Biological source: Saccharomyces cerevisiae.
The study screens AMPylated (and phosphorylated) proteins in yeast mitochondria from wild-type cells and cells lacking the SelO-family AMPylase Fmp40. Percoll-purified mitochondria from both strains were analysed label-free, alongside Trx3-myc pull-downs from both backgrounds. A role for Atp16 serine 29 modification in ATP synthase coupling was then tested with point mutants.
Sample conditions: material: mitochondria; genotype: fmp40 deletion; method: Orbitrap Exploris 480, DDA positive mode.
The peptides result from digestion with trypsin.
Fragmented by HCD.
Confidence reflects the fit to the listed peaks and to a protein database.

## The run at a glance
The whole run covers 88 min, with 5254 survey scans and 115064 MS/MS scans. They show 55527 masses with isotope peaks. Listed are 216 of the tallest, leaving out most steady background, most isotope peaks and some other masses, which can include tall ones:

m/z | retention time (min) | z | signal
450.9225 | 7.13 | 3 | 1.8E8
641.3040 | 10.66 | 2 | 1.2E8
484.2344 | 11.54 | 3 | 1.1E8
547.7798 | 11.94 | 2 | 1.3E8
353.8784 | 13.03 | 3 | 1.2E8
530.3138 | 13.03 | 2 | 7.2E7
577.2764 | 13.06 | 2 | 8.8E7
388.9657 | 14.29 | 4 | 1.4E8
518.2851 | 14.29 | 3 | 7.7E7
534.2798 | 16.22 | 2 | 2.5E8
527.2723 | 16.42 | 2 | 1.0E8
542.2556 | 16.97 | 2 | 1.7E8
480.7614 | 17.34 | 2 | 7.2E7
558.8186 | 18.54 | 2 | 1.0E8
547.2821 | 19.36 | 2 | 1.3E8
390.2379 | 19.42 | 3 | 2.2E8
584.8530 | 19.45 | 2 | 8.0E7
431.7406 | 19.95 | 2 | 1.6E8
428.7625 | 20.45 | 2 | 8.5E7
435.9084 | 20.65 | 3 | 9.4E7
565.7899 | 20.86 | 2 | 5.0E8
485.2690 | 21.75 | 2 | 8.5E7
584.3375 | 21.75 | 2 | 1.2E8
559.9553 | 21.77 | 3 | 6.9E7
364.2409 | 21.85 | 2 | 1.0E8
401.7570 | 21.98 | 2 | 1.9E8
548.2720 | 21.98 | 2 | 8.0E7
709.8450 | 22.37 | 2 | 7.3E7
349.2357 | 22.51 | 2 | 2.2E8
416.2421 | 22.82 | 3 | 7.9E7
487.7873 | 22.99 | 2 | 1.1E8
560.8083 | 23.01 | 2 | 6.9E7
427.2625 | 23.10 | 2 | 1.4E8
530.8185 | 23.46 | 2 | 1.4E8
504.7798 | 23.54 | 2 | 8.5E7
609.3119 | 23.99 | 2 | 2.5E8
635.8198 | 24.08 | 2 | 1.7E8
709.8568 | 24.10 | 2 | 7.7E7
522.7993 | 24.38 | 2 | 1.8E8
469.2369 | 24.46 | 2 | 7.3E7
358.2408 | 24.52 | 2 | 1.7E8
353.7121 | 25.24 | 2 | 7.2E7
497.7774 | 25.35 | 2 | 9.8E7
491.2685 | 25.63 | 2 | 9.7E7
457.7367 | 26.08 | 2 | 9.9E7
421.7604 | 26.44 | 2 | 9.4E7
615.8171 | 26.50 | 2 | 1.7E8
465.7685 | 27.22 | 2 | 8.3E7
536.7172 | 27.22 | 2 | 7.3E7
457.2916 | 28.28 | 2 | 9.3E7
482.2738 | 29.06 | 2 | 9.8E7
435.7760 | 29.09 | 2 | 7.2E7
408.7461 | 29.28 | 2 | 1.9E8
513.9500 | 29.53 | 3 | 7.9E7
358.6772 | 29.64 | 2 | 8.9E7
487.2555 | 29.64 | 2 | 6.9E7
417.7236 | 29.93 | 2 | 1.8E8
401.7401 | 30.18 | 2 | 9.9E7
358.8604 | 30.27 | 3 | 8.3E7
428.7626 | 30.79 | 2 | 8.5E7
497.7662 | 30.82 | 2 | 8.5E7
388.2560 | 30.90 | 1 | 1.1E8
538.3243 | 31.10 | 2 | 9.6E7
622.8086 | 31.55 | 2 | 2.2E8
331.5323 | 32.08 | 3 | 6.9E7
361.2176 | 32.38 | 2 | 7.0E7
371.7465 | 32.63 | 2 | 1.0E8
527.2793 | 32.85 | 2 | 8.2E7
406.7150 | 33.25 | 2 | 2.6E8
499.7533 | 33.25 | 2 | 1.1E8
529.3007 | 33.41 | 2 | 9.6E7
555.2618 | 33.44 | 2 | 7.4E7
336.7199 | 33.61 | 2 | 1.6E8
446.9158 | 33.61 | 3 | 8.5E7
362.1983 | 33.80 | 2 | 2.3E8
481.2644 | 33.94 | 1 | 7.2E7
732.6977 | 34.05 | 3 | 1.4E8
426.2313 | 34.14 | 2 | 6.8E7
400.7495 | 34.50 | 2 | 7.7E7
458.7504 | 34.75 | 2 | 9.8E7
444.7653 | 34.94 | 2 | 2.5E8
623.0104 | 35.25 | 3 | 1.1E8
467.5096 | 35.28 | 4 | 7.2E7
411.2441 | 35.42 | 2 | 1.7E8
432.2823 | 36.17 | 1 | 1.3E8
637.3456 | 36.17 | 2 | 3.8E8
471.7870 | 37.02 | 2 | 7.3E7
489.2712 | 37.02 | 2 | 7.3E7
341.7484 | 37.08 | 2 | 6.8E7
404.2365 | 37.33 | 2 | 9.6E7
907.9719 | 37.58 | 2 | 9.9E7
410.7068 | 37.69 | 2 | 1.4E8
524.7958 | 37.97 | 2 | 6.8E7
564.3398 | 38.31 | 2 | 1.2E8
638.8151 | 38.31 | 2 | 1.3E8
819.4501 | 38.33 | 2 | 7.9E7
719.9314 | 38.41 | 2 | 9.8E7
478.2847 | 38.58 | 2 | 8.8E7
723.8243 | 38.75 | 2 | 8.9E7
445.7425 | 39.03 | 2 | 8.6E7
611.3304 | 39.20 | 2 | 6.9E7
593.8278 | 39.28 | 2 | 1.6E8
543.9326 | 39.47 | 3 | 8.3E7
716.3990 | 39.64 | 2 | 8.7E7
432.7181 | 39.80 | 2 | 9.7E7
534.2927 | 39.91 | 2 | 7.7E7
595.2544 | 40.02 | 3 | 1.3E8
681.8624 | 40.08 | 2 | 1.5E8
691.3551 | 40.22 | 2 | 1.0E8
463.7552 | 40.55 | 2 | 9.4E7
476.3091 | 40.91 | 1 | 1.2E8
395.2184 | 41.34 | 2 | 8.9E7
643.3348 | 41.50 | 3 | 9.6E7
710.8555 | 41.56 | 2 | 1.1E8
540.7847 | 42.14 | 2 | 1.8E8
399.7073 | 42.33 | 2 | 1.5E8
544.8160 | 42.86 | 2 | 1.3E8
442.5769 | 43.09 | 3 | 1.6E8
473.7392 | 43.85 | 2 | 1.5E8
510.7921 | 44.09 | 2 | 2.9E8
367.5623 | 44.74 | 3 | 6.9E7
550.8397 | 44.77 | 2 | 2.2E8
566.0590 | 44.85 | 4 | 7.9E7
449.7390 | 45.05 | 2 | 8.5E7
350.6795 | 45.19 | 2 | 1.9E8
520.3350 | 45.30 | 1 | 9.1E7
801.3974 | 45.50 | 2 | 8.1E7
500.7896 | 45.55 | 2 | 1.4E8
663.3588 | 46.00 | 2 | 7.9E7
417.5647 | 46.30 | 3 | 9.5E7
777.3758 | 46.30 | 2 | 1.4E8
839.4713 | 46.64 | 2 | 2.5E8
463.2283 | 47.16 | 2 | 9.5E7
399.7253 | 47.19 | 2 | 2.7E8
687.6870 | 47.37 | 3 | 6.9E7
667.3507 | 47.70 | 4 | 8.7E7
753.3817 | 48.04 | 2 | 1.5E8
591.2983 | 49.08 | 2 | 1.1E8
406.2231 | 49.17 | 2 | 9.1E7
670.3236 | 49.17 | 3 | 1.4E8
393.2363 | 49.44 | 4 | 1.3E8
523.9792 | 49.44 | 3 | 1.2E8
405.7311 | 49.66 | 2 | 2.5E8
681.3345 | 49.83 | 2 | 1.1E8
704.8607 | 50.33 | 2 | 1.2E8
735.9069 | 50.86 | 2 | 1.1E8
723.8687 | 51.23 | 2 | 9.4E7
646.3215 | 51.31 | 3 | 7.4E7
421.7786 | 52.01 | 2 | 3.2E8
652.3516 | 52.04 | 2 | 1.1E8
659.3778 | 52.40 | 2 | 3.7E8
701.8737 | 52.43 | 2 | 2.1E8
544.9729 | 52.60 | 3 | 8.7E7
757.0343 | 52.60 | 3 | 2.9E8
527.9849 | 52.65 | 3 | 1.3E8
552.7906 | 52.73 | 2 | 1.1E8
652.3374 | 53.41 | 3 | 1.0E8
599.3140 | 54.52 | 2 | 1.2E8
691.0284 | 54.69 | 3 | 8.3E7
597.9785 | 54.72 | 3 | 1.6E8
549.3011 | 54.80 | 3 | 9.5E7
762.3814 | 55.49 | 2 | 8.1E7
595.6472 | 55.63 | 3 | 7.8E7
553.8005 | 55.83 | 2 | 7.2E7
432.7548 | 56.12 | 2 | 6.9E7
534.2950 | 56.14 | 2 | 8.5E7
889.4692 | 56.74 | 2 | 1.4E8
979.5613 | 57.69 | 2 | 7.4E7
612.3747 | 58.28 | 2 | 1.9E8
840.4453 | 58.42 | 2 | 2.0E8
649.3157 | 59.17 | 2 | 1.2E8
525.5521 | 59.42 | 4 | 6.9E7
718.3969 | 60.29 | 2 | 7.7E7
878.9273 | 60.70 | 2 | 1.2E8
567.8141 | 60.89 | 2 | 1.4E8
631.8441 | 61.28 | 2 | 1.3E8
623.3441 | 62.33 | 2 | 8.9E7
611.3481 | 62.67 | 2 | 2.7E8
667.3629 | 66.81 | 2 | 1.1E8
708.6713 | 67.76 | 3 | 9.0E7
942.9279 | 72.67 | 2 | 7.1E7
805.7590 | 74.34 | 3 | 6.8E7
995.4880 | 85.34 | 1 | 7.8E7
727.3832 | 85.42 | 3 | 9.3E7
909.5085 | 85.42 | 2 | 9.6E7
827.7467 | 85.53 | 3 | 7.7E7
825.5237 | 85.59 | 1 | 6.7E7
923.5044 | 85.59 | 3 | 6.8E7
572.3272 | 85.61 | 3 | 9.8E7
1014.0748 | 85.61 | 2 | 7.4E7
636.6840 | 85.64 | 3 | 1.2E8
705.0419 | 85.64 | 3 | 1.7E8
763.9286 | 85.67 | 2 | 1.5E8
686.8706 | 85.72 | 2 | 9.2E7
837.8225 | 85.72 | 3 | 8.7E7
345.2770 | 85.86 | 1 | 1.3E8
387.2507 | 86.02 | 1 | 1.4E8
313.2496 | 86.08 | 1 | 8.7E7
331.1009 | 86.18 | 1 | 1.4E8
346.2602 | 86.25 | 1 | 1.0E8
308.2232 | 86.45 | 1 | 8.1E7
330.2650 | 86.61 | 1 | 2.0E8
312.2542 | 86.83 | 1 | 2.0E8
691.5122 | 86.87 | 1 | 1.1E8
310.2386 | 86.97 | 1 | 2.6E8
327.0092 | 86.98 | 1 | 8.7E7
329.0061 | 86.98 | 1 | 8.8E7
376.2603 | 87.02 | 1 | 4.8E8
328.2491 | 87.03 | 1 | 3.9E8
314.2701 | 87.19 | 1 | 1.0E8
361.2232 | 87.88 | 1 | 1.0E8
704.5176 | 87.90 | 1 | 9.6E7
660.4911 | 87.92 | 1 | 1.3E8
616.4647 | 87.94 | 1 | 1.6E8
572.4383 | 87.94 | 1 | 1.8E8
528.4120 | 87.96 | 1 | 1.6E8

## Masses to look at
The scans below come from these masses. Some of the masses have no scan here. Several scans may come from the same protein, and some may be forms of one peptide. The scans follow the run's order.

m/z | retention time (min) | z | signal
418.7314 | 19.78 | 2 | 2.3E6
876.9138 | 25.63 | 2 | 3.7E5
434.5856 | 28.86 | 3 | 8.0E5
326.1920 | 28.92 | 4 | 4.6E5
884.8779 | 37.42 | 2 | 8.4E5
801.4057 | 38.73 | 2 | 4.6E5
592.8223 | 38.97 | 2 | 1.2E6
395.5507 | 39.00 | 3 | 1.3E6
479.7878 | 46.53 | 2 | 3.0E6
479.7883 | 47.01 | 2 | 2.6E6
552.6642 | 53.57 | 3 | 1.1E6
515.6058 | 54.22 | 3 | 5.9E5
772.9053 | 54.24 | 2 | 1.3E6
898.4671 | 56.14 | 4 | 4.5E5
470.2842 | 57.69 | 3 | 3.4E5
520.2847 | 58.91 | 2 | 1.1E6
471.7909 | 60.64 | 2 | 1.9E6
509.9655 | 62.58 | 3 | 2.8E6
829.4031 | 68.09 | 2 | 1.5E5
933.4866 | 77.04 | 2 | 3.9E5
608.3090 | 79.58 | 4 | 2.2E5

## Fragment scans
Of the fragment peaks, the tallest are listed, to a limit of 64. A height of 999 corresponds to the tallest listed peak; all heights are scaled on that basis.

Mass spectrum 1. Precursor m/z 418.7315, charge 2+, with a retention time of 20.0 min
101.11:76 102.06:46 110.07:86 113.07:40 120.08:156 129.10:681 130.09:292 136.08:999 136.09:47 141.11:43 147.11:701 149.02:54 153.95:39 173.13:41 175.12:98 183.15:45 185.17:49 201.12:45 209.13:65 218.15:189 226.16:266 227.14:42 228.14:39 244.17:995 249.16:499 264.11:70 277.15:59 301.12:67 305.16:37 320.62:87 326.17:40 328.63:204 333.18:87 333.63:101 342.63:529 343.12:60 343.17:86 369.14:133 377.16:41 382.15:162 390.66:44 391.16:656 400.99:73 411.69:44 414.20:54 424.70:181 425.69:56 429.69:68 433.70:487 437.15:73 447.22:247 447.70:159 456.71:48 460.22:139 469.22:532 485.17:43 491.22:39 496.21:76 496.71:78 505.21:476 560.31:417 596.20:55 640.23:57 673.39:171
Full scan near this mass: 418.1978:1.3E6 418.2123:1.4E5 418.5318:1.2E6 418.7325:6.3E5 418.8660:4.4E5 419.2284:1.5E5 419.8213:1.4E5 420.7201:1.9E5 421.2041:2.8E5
Peptide candidates:
1. YILNDAK - secure
Ion assignments:
101.11 → K immonium
129.10 → y1-H2O
130.09 → y1-NH3
136.08 → Y immonium
147.11 → y1
201.12 → y2-NH3
218.15 → y2
249.16 → a2
277.15 → b2
301.12 → internal-NDA
333.18 → y3
447.22 → y4
560.31 → y5
673.39 → y6

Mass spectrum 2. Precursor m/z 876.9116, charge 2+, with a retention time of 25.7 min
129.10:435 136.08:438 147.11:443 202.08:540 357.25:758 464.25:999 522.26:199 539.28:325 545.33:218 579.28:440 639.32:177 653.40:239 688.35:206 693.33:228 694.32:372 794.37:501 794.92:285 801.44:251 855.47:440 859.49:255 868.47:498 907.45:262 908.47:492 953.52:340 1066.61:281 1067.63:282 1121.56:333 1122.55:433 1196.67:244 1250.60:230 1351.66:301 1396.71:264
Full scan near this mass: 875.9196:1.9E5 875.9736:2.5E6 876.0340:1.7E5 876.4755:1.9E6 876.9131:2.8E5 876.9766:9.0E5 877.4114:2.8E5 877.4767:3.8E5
Peptide candidates:
1. SNSNTQDVLTNN[Deamidated]GPYK - secure
Ion assignments:
129.10 → y1-H2O
136.08 → Y immonium
147.11 → y1
202.08 → b2
464.25 → y4
579.28 → y5
693.33 → y6
794.37 → y7
907.45 → y8
1121.56 → y10

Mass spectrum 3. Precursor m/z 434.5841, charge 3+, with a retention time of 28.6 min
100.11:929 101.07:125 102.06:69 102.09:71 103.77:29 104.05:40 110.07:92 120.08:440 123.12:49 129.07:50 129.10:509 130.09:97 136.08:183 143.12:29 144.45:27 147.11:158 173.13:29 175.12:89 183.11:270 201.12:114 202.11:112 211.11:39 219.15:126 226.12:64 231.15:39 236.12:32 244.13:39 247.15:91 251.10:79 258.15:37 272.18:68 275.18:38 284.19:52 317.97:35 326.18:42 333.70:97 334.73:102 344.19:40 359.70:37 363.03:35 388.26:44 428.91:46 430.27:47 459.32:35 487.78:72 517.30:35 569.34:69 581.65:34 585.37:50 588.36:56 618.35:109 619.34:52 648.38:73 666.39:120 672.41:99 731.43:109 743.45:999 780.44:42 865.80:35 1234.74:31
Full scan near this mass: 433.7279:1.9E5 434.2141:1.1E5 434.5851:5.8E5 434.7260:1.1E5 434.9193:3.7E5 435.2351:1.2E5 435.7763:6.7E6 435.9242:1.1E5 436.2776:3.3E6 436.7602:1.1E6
Peptide candidates:
1. EVVDKLTELQK - secure
Ion assignments:
101.07 → Q immonium
102.06 → a1
129.10 → y1-H2O
130.09 → y1-NH3
147.11 → y1
201.12 → a2
211.11 → b2-H2O
258.15 → y2-NH3
275.18 → y2
333.70 → b6-H2O++
388.26 → y3
428.91 → parent-NH3+++
430.27 → y7++
487.78 → y8++
517.30 → y4
618.35 → y5
666.39 → b6-H2O
731.43 → y6

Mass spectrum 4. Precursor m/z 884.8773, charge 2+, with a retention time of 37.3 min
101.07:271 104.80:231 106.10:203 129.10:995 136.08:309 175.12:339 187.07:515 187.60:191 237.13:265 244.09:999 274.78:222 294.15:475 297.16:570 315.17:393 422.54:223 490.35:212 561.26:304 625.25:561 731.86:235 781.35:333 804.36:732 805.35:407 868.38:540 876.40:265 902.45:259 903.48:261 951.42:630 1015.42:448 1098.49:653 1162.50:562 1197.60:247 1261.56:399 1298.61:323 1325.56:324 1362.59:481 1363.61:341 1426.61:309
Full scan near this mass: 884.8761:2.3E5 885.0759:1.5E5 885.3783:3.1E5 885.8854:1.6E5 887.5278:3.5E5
Peptide candidates:
1. GEGVTYFM[Oxidation]SGVTDDM[Oxidation]K - secure
Ion assignments:
129.10 → y1-H2O
136.08 → Y immonium
187.07 → b2
244.09 → b3
294.15 → y2
561.26 → y5-CH4SO
625.25 → y5
781.35 → y7
868.38 → y8
951.42 → y9-CH4SO
1015.42 → y9
1098.49 → y10-CH4SO
1162.50 → y10
1261.56 → y11-CH4SO
1325.56 → y11
1426.61 → y12

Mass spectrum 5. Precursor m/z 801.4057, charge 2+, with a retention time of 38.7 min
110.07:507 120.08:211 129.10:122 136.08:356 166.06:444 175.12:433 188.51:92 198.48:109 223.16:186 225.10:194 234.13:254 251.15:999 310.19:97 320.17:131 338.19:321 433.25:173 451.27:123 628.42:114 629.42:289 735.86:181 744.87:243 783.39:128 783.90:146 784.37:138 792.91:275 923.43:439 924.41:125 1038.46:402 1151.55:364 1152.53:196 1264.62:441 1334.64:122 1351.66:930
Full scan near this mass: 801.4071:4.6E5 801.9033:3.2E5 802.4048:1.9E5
Peptide candidates:
1. LHSLLDNEETFQR - secure
Ion assignments:
110.07 → H immonium
120.08 → F immonium
175.12 → y1
223.16 → a2
225.10 → internal-HS
251.15 → b2
310.19 → a3
320.17 → b3-H2O
338.19 → b3
433.25 → b4-H2O
451.27 → b4
735.86 → y12-H2O++
744.87 → y12++
792.91 → parent-NH3++
923.43 → y7
1038.46 → y8
1151.55 → y9
1264.62 → y10
1334.64 → y11-NH3
1351.66 → y11

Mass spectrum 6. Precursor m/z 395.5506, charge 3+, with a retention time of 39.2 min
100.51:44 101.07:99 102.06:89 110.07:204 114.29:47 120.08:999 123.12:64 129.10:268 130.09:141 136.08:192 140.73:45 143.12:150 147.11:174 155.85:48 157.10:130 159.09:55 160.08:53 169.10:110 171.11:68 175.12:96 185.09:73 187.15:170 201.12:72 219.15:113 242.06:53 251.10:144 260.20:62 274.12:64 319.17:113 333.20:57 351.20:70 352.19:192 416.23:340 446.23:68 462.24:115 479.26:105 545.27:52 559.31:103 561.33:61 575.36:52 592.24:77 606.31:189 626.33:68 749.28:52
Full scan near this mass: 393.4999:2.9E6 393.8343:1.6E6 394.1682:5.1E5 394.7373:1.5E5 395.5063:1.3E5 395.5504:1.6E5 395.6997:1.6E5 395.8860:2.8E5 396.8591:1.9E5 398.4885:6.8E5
Peptide candidates:
1. KETSLFQGFK - secure
Ion assignments:
101.07 → Q immonium
102.06 → E immonium
120.08 → F immonium
129.10 → y1-H2O
130.09 → y1-NH3
147.11 → y1
333.20 → y3-H2O
351.20 → y3
446.23 → b4
462.24 → y4-NH3
479.26 → y4
559.31 → b5
626.33 → y5

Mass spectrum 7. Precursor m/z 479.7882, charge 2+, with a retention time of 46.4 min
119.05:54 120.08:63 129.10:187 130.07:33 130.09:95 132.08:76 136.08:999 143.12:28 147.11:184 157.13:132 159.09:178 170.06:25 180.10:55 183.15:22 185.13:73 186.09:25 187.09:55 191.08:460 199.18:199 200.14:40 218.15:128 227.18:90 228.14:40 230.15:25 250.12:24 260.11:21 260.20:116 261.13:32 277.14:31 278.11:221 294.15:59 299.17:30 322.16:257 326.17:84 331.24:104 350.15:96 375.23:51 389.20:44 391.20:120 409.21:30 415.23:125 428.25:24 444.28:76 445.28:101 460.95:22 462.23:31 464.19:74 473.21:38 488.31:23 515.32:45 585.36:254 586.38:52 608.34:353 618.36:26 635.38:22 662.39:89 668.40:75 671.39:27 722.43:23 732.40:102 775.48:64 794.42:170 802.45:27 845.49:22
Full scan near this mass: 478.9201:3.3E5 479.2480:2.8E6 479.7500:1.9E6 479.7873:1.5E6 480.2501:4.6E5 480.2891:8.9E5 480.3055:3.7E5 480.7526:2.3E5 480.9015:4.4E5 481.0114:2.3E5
Peptide candidates:
1. LLM[Oxidation]PIDLK - secure
Ion assignments:
129.10 → y1-H2O
130.09 → y1-NH3
147.11 → y1
199.18 → a2
227.18 → b2
260.20 → y2
375.23 → y3
488.31 → y4
585.36 → y5
635.38 → b6-CH4SO
668.40 → y6-CH4SO
732.40 → y6
845.49 → y7
Further peaks fit a co-eluting peptide: YWYNLAK [z=2] - y2 218.15, y3 331.24, b2 350.15, y4 445.28, y5 608.34, y6 794.42

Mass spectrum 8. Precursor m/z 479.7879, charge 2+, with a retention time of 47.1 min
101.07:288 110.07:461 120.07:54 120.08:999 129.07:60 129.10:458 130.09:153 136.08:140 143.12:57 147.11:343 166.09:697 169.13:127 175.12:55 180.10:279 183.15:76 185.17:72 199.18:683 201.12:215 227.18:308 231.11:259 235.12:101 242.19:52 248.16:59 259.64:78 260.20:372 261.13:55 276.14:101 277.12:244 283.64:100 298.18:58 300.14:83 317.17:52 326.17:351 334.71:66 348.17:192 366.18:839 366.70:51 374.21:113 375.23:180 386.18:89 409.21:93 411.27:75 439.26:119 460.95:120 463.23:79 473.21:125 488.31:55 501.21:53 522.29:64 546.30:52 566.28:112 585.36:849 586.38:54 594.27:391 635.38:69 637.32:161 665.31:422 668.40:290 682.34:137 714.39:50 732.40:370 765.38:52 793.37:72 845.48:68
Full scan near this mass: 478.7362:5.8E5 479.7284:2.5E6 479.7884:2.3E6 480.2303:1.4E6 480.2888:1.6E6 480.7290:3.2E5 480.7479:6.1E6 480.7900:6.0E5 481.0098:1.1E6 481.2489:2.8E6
Same precursor as scan 7. The peaks in common include that scan's b2, y1, y2, y3, y4, y5, y6 and y7.
Peptide candidates:
1. LLM[Oxidation]PIDLK - secure
Ion assignments:
129.10 → y1-H2O
130.09 → y1-NH3
147.11 → y1
199.18 → a2
227.18 → b2
242.19 → y2-H2O
260.20 → y2
326.17 → internal-PID
366.70 → y6++
374.21 → b3
375.23 → y3
439.26 → internal-PIDL
473.21 → internal-M[Oxidation]PID
488.31 → y4
585.36 → y5
635.38 → b6-CH4SO
668.40 → y6-CH4SO
714.39 → y6-H2O
732.40 → y6
845.48 → y7

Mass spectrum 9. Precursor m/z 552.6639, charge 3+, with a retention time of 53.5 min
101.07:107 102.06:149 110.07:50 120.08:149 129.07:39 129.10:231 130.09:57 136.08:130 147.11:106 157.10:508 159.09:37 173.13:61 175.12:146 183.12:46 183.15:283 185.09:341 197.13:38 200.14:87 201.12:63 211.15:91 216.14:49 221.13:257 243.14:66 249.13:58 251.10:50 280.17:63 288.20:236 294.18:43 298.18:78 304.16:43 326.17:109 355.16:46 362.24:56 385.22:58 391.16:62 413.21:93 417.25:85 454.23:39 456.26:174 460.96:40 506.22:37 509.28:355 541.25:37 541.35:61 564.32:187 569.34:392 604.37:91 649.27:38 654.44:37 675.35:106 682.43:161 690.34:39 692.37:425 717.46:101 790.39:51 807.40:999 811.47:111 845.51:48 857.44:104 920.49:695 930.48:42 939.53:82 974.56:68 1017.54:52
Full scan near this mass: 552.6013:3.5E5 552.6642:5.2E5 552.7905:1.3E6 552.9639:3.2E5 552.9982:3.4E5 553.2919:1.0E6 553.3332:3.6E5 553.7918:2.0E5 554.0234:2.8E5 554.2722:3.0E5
Peptide candidates:
1. RIDAIIEQLELSKK - secure
Ion assignments:
101.07 → Q immonium
102.06 → E immonium
129.10 → y1-H2O
130.09 → y1-NH3
147.11 → y1
362.24 → y3
385.22 → b3
456.26 → b4
541.35 → a5
569.34 → b5
604.37 → y5
654.44 → a6
682.43 → b6
717.46 → y6
811.47 → b7
845.51 → y7
939.53 → b8
974.56 → y8

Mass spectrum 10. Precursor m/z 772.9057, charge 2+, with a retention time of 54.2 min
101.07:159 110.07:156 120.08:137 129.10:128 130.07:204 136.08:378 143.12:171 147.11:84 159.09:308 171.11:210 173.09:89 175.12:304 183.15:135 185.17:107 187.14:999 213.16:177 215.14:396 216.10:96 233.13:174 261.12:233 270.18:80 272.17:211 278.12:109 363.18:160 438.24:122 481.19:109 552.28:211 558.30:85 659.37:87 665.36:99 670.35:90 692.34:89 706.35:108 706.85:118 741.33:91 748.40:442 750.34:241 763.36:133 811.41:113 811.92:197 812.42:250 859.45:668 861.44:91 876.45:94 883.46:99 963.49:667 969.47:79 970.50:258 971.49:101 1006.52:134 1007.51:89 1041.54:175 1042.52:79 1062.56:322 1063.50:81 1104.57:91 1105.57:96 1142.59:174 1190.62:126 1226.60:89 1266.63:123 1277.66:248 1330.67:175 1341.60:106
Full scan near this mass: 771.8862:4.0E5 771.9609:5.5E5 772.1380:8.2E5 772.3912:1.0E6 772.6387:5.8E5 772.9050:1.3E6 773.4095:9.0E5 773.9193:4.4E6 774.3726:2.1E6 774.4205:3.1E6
Peptide candidates:
1. TLSTTASAFLNYQK - secure
Ion assignments:
101.07 → Q immonium
120.08 → F immonium
129.10 → y1-H2O
136.08 → Y immonium
147.11 → y1
187.14 → a2
215.14 → b2
438.24 → y3
552.28 → y4
665.36 → y5
812.42 → y6
883.46 → y7
970.50 → y8
1041.54 → y9
1142.59 → y10
1226.60 → y11-NH3
1330.67 → y12

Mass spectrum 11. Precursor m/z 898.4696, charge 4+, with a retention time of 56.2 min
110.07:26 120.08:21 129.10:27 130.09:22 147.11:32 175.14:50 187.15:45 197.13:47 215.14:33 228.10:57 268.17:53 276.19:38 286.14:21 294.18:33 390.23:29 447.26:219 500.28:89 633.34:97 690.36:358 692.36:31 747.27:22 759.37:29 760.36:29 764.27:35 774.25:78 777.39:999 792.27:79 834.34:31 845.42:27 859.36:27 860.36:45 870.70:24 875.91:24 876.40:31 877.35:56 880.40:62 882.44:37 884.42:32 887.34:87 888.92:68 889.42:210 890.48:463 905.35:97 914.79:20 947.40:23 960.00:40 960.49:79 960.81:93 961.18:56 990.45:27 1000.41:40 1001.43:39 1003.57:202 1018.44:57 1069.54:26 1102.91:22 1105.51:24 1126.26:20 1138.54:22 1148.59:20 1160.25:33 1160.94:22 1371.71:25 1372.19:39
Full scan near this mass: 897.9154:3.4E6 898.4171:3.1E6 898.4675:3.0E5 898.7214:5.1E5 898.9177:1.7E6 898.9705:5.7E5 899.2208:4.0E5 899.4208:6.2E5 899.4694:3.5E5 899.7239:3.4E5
Peptide candidates:
1. LTAVDLVHSQTGAEHLHIDRDDKNNVFSIAFK - probable
Ion assignments:
110.07 → H immonium
120.08 → F immonium
129.10 → y1-H2O
130.09 → y1-NH3
147.11 → y1
187.15 → a2
197.13 → b2-H2O
215.14 → b2
268.17 → b3-H2O
286.14 → internal-AVD
294.18 → y2
633.34 → y11-NH3++
690.36 → y12-H2O++
914.79 → y24+++
960.00 → y16++
960.49 → b26+++
1069.54 → y28+++
1126.26 → y30+++
1148.59 → b11-NH3

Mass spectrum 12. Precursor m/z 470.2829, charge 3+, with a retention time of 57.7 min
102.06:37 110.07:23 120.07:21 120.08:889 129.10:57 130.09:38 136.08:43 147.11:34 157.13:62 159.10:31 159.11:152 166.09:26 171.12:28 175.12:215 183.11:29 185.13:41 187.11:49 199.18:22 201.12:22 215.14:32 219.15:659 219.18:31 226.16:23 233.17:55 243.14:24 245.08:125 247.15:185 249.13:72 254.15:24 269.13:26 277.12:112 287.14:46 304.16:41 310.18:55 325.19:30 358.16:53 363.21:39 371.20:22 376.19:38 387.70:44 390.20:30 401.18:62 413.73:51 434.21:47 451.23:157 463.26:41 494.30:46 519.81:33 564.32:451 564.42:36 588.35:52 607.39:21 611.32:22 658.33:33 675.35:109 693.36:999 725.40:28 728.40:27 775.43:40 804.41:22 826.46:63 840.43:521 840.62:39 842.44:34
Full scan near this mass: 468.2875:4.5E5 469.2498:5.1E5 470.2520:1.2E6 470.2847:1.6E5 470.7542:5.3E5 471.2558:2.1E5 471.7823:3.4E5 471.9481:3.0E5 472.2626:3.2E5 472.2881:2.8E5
Peptide candidates:
1. SVIAIVTHGVLSGR - probable
Ion assignments:
110.07 → H immonium
159.11 → a2
175.12 → y1
187.11 → b2
363.21 → y7++
413.73 → y8++
463.26 → y9++
519.81 → y10++
588.35 → y6
725.40 → y7
826.46 → y8
Further peaks fit a co-eluting peptide: VFELFER [z=2] - b2 247.15, y2 304.16, y3 451.23, y4 564.32, y5 693.36, y6 840.43

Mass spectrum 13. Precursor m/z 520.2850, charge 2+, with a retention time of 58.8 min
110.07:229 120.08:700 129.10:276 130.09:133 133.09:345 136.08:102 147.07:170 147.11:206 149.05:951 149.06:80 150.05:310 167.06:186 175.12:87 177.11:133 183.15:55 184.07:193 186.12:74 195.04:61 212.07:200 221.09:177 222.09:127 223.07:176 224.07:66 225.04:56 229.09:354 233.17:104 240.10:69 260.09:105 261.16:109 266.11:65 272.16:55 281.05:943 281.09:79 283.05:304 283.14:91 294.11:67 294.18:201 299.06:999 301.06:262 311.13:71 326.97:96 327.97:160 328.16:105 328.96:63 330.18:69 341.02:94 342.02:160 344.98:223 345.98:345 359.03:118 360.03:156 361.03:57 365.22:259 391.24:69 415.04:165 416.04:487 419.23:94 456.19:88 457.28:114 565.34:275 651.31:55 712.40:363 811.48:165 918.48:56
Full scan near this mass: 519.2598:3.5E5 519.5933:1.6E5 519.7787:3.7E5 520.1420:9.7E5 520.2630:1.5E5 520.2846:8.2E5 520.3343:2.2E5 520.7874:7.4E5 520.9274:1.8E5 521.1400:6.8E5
Peptide candidates:
1. NNVFSIAFK - secure
Ion assignments:
120.08 → F immonium
129.10 → y1-H2O
130.09 → y1-NH3
147.11 → y1
212.07 → b2-NH3
229.09 → b2
272.16 → internal-SIA
294.18 → y2
311.13 → b3-NH3
328.16 → b3
365.22 → y3
419.23 → internal-FSIA
565.34 → y5
712.40 → y6
811.48 → y7

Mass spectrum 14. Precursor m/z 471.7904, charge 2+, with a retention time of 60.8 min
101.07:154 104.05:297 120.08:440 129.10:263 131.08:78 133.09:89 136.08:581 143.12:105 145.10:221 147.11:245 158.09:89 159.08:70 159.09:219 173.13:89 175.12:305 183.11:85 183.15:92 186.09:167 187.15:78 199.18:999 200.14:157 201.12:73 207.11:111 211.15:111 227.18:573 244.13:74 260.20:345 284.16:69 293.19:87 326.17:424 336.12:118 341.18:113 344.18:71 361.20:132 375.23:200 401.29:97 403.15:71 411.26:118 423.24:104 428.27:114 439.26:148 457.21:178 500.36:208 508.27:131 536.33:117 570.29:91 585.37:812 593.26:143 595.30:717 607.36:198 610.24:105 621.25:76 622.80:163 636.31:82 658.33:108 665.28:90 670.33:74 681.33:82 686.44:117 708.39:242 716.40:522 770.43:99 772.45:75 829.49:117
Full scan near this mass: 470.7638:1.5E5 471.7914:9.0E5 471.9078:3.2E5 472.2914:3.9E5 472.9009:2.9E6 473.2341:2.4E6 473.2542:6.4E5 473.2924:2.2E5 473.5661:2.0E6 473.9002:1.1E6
Relative to scan 8, this peptide measures about 16.00 Da lighter. The peaks in common include scan 8's b2, y1, y2, y3 and y5. Shifted by that mass: that scan's y6 to 716.40, y7 to 829.49.
Peptide candidates:
1. LLMPIDLK - secure
Ion assignments:
104.05 → M immonium
129.10 → y1-H2O
147.11 → y1
199.18 → a2
227.18 → b2
260.20 → y2
293.19 → y5++
326.17 → internal-PID
375.23 → y3
439.26 → internal-PIDL
457.21 → internal-MPID
585.37 → y5
716.40 → y6
829.49 → y7

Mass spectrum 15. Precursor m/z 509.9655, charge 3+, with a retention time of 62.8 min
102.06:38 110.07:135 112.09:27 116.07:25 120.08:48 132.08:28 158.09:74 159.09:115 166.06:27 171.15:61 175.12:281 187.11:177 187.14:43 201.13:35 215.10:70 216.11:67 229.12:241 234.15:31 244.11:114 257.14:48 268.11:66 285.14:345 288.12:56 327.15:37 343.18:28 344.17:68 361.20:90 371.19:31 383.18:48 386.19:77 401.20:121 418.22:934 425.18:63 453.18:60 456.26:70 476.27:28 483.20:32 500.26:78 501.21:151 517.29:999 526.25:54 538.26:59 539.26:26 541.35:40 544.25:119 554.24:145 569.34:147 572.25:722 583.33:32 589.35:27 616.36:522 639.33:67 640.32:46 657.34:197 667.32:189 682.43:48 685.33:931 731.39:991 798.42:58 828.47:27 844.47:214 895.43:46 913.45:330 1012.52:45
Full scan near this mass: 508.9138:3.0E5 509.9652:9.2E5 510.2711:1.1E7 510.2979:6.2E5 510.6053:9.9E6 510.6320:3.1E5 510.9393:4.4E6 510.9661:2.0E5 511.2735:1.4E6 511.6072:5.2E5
Peptide candidates: no reliable match
Several fragments fit a peptide of similar m/z: FHTDAIIDVVGWR [z=3] - y1 175.12, b2 285.14, y2 361.20, y3 418.22, b4 501.21, y4 517.29, b5 572.25, y5 616.36, b6 685.33, y6 731.39, b7 798.42, y7 844.47, b8 913.45

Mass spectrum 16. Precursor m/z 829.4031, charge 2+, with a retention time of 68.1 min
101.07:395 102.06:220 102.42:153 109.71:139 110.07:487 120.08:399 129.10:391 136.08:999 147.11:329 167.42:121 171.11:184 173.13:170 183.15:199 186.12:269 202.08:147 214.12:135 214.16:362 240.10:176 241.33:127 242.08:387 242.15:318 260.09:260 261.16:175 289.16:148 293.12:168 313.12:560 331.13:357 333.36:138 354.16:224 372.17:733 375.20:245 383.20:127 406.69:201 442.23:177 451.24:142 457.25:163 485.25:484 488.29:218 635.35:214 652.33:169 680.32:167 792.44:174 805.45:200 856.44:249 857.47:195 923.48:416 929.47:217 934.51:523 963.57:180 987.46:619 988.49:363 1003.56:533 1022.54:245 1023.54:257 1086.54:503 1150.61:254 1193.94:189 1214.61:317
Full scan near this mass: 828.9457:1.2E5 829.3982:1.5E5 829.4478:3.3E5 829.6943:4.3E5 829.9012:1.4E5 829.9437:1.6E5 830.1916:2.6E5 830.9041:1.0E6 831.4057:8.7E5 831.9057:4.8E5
Peptide candidates:
1. DGSALQVMSNM[Oxidation]LTFK - probable
Ion assignments:
101.07 → Q immonium
120.08 → F immonium
129.10 → y1-H2O
147.11 → y1
242.08 → b3-H2O
260.09 → b3
313.12 → b4-H2O
331.13 → b4
856.44 → y7
923.48 → y8-CH4SO
987.46 → y8
1022.54 → y9-CH4SO
1023.54 → y9-CH4SO 13C
1086.54 → y9
1214.61 → y10

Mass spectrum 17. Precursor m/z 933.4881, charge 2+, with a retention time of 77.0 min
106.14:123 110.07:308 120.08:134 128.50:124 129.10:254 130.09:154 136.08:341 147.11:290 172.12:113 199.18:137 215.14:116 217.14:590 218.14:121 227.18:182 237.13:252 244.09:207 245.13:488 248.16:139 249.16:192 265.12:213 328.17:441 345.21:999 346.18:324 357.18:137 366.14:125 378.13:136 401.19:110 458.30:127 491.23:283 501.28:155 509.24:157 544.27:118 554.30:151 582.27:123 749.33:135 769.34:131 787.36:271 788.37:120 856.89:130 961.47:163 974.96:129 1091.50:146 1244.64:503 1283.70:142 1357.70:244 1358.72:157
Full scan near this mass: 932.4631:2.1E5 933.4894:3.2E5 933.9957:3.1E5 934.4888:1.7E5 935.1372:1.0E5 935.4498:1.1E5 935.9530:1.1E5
Peptide candidates:
1. MLTYISDDLLNEIPTK - secure
Ion assignments:
129.10 → y1-H2O
130.09 → y1-NH3
136.08 → Y immonium
147.11 → y1
199.18 → internal-LL-CO
215.14 → internal-LT
217.14 → a2
227.18 → internal-LL
237.13 → internal-TY-CO
244.09 → internal-NE
245.13 → b2
248.16 → y2
265.12 → internal-TY
328.17 → b3-H2O
345.21 → y3
346.18 → b3
357.18 → internal-LNE
458.30 → y4
491.23 → b4-H2O
509.24 → b4
1244.64 → y11

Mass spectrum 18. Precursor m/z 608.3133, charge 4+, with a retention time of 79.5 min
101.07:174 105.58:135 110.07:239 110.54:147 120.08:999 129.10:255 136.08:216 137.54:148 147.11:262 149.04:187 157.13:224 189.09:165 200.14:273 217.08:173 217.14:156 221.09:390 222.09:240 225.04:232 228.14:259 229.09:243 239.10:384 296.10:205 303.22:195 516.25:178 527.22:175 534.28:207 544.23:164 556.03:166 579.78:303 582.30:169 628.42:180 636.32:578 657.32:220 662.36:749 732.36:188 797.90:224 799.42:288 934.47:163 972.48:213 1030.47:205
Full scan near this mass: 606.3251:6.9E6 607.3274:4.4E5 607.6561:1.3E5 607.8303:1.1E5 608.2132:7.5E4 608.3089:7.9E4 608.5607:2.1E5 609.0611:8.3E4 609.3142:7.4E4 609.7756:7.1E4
Peptide candidates:
1. DTVNNIFQNLLETEHPFDRK - probable
Ion assignments:
101.07 → Q immonium
110.07 → H immonium
120.08 → F immonium
129.10 → y1-H2O
147.11 → y1
189.09 → a2
200.14 → internal-NI-CO
217.08 → b2
228.14 → internal-NI
229.09 → internal-NN
303.22 → y2
527.22 → b5-NH3
544.23 → b5
579.78 → y9++
636.32 → y10++
657.32 → b6
662.36 → y5
799.42 → y6

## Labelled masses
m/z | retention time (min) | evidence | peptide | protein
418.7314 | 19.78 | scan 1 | YILNDAK | CYM1
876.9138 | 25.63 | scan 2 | SNSNTQDVLTNN[Deamidated]GPYK | MDV1
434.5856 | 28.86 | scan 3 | EVVDKLTELQK | CYM1
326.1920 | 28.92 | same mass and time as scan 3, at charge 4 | EVVDKLTELQK | CYM1
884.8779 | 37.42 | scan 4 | GEGVTYFM[Oxidation]SGVTDDM[Oxidation]K | CYM1
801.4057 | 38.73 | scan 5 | LHSLLDNEETFQR | CYM1
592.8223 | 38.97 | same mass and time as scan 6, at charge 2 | KETSLFQGFK | MDV1
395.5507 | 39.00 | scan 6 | KETSLFQGFK | MDV1
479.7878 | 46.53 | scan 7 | LLM[Oxidation]PIDLK | CYM1
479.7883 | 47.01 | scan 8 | LLM[Oxidation]PIDLK | CYM1
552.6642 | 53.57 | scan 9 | RIDAIIEQLELSKK | CYM1
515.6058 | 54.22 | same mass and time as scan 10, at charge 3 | TLSTTASAFLNYQK | MDV1
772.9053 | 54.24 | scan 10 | TLSTTASAFLNYQK | MDV1
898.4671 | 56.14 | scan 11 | LTAVDLVHSQTGAEHLHIDRDDKNNVFSIAFK | CYM1
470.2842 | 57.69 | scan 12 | SVIAIVTHGVLSGR | PRS3
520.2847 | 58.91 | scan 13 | NNVFSIAFK | CYM1
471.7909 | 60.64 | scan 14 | LLMPIDLK | CYM1
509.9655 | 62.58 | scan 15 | not assigned | -
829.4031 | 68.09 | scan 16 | DGSALQVMSNM[Oxidation]LTFK | CYM1
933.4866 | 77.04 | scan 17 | MLTYISDDLLNEIPTK | MDV1
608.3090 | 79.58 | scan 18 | DTVNNIFQNLLETEHPFDRK | CYM1

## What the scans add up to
- Scans 1, 3, 4, 5, 7, 8, 9, 11, 13, 14, 16 and 18: 10 peptides of Presequence protease, mitochondrial (CYM1, P32898). These scans cover residues 42-73, 273-280, 379-412, 723-746, 829-843, 892-898 and 923-938 of its 989 residues.
- Scans 2, 6, 10 and 17: 4 peptides of Mitochondrial division protein 1 (MDV1, P47025). These scans cover residues 13-42, 101-116 and 144-153 of its 714 residues.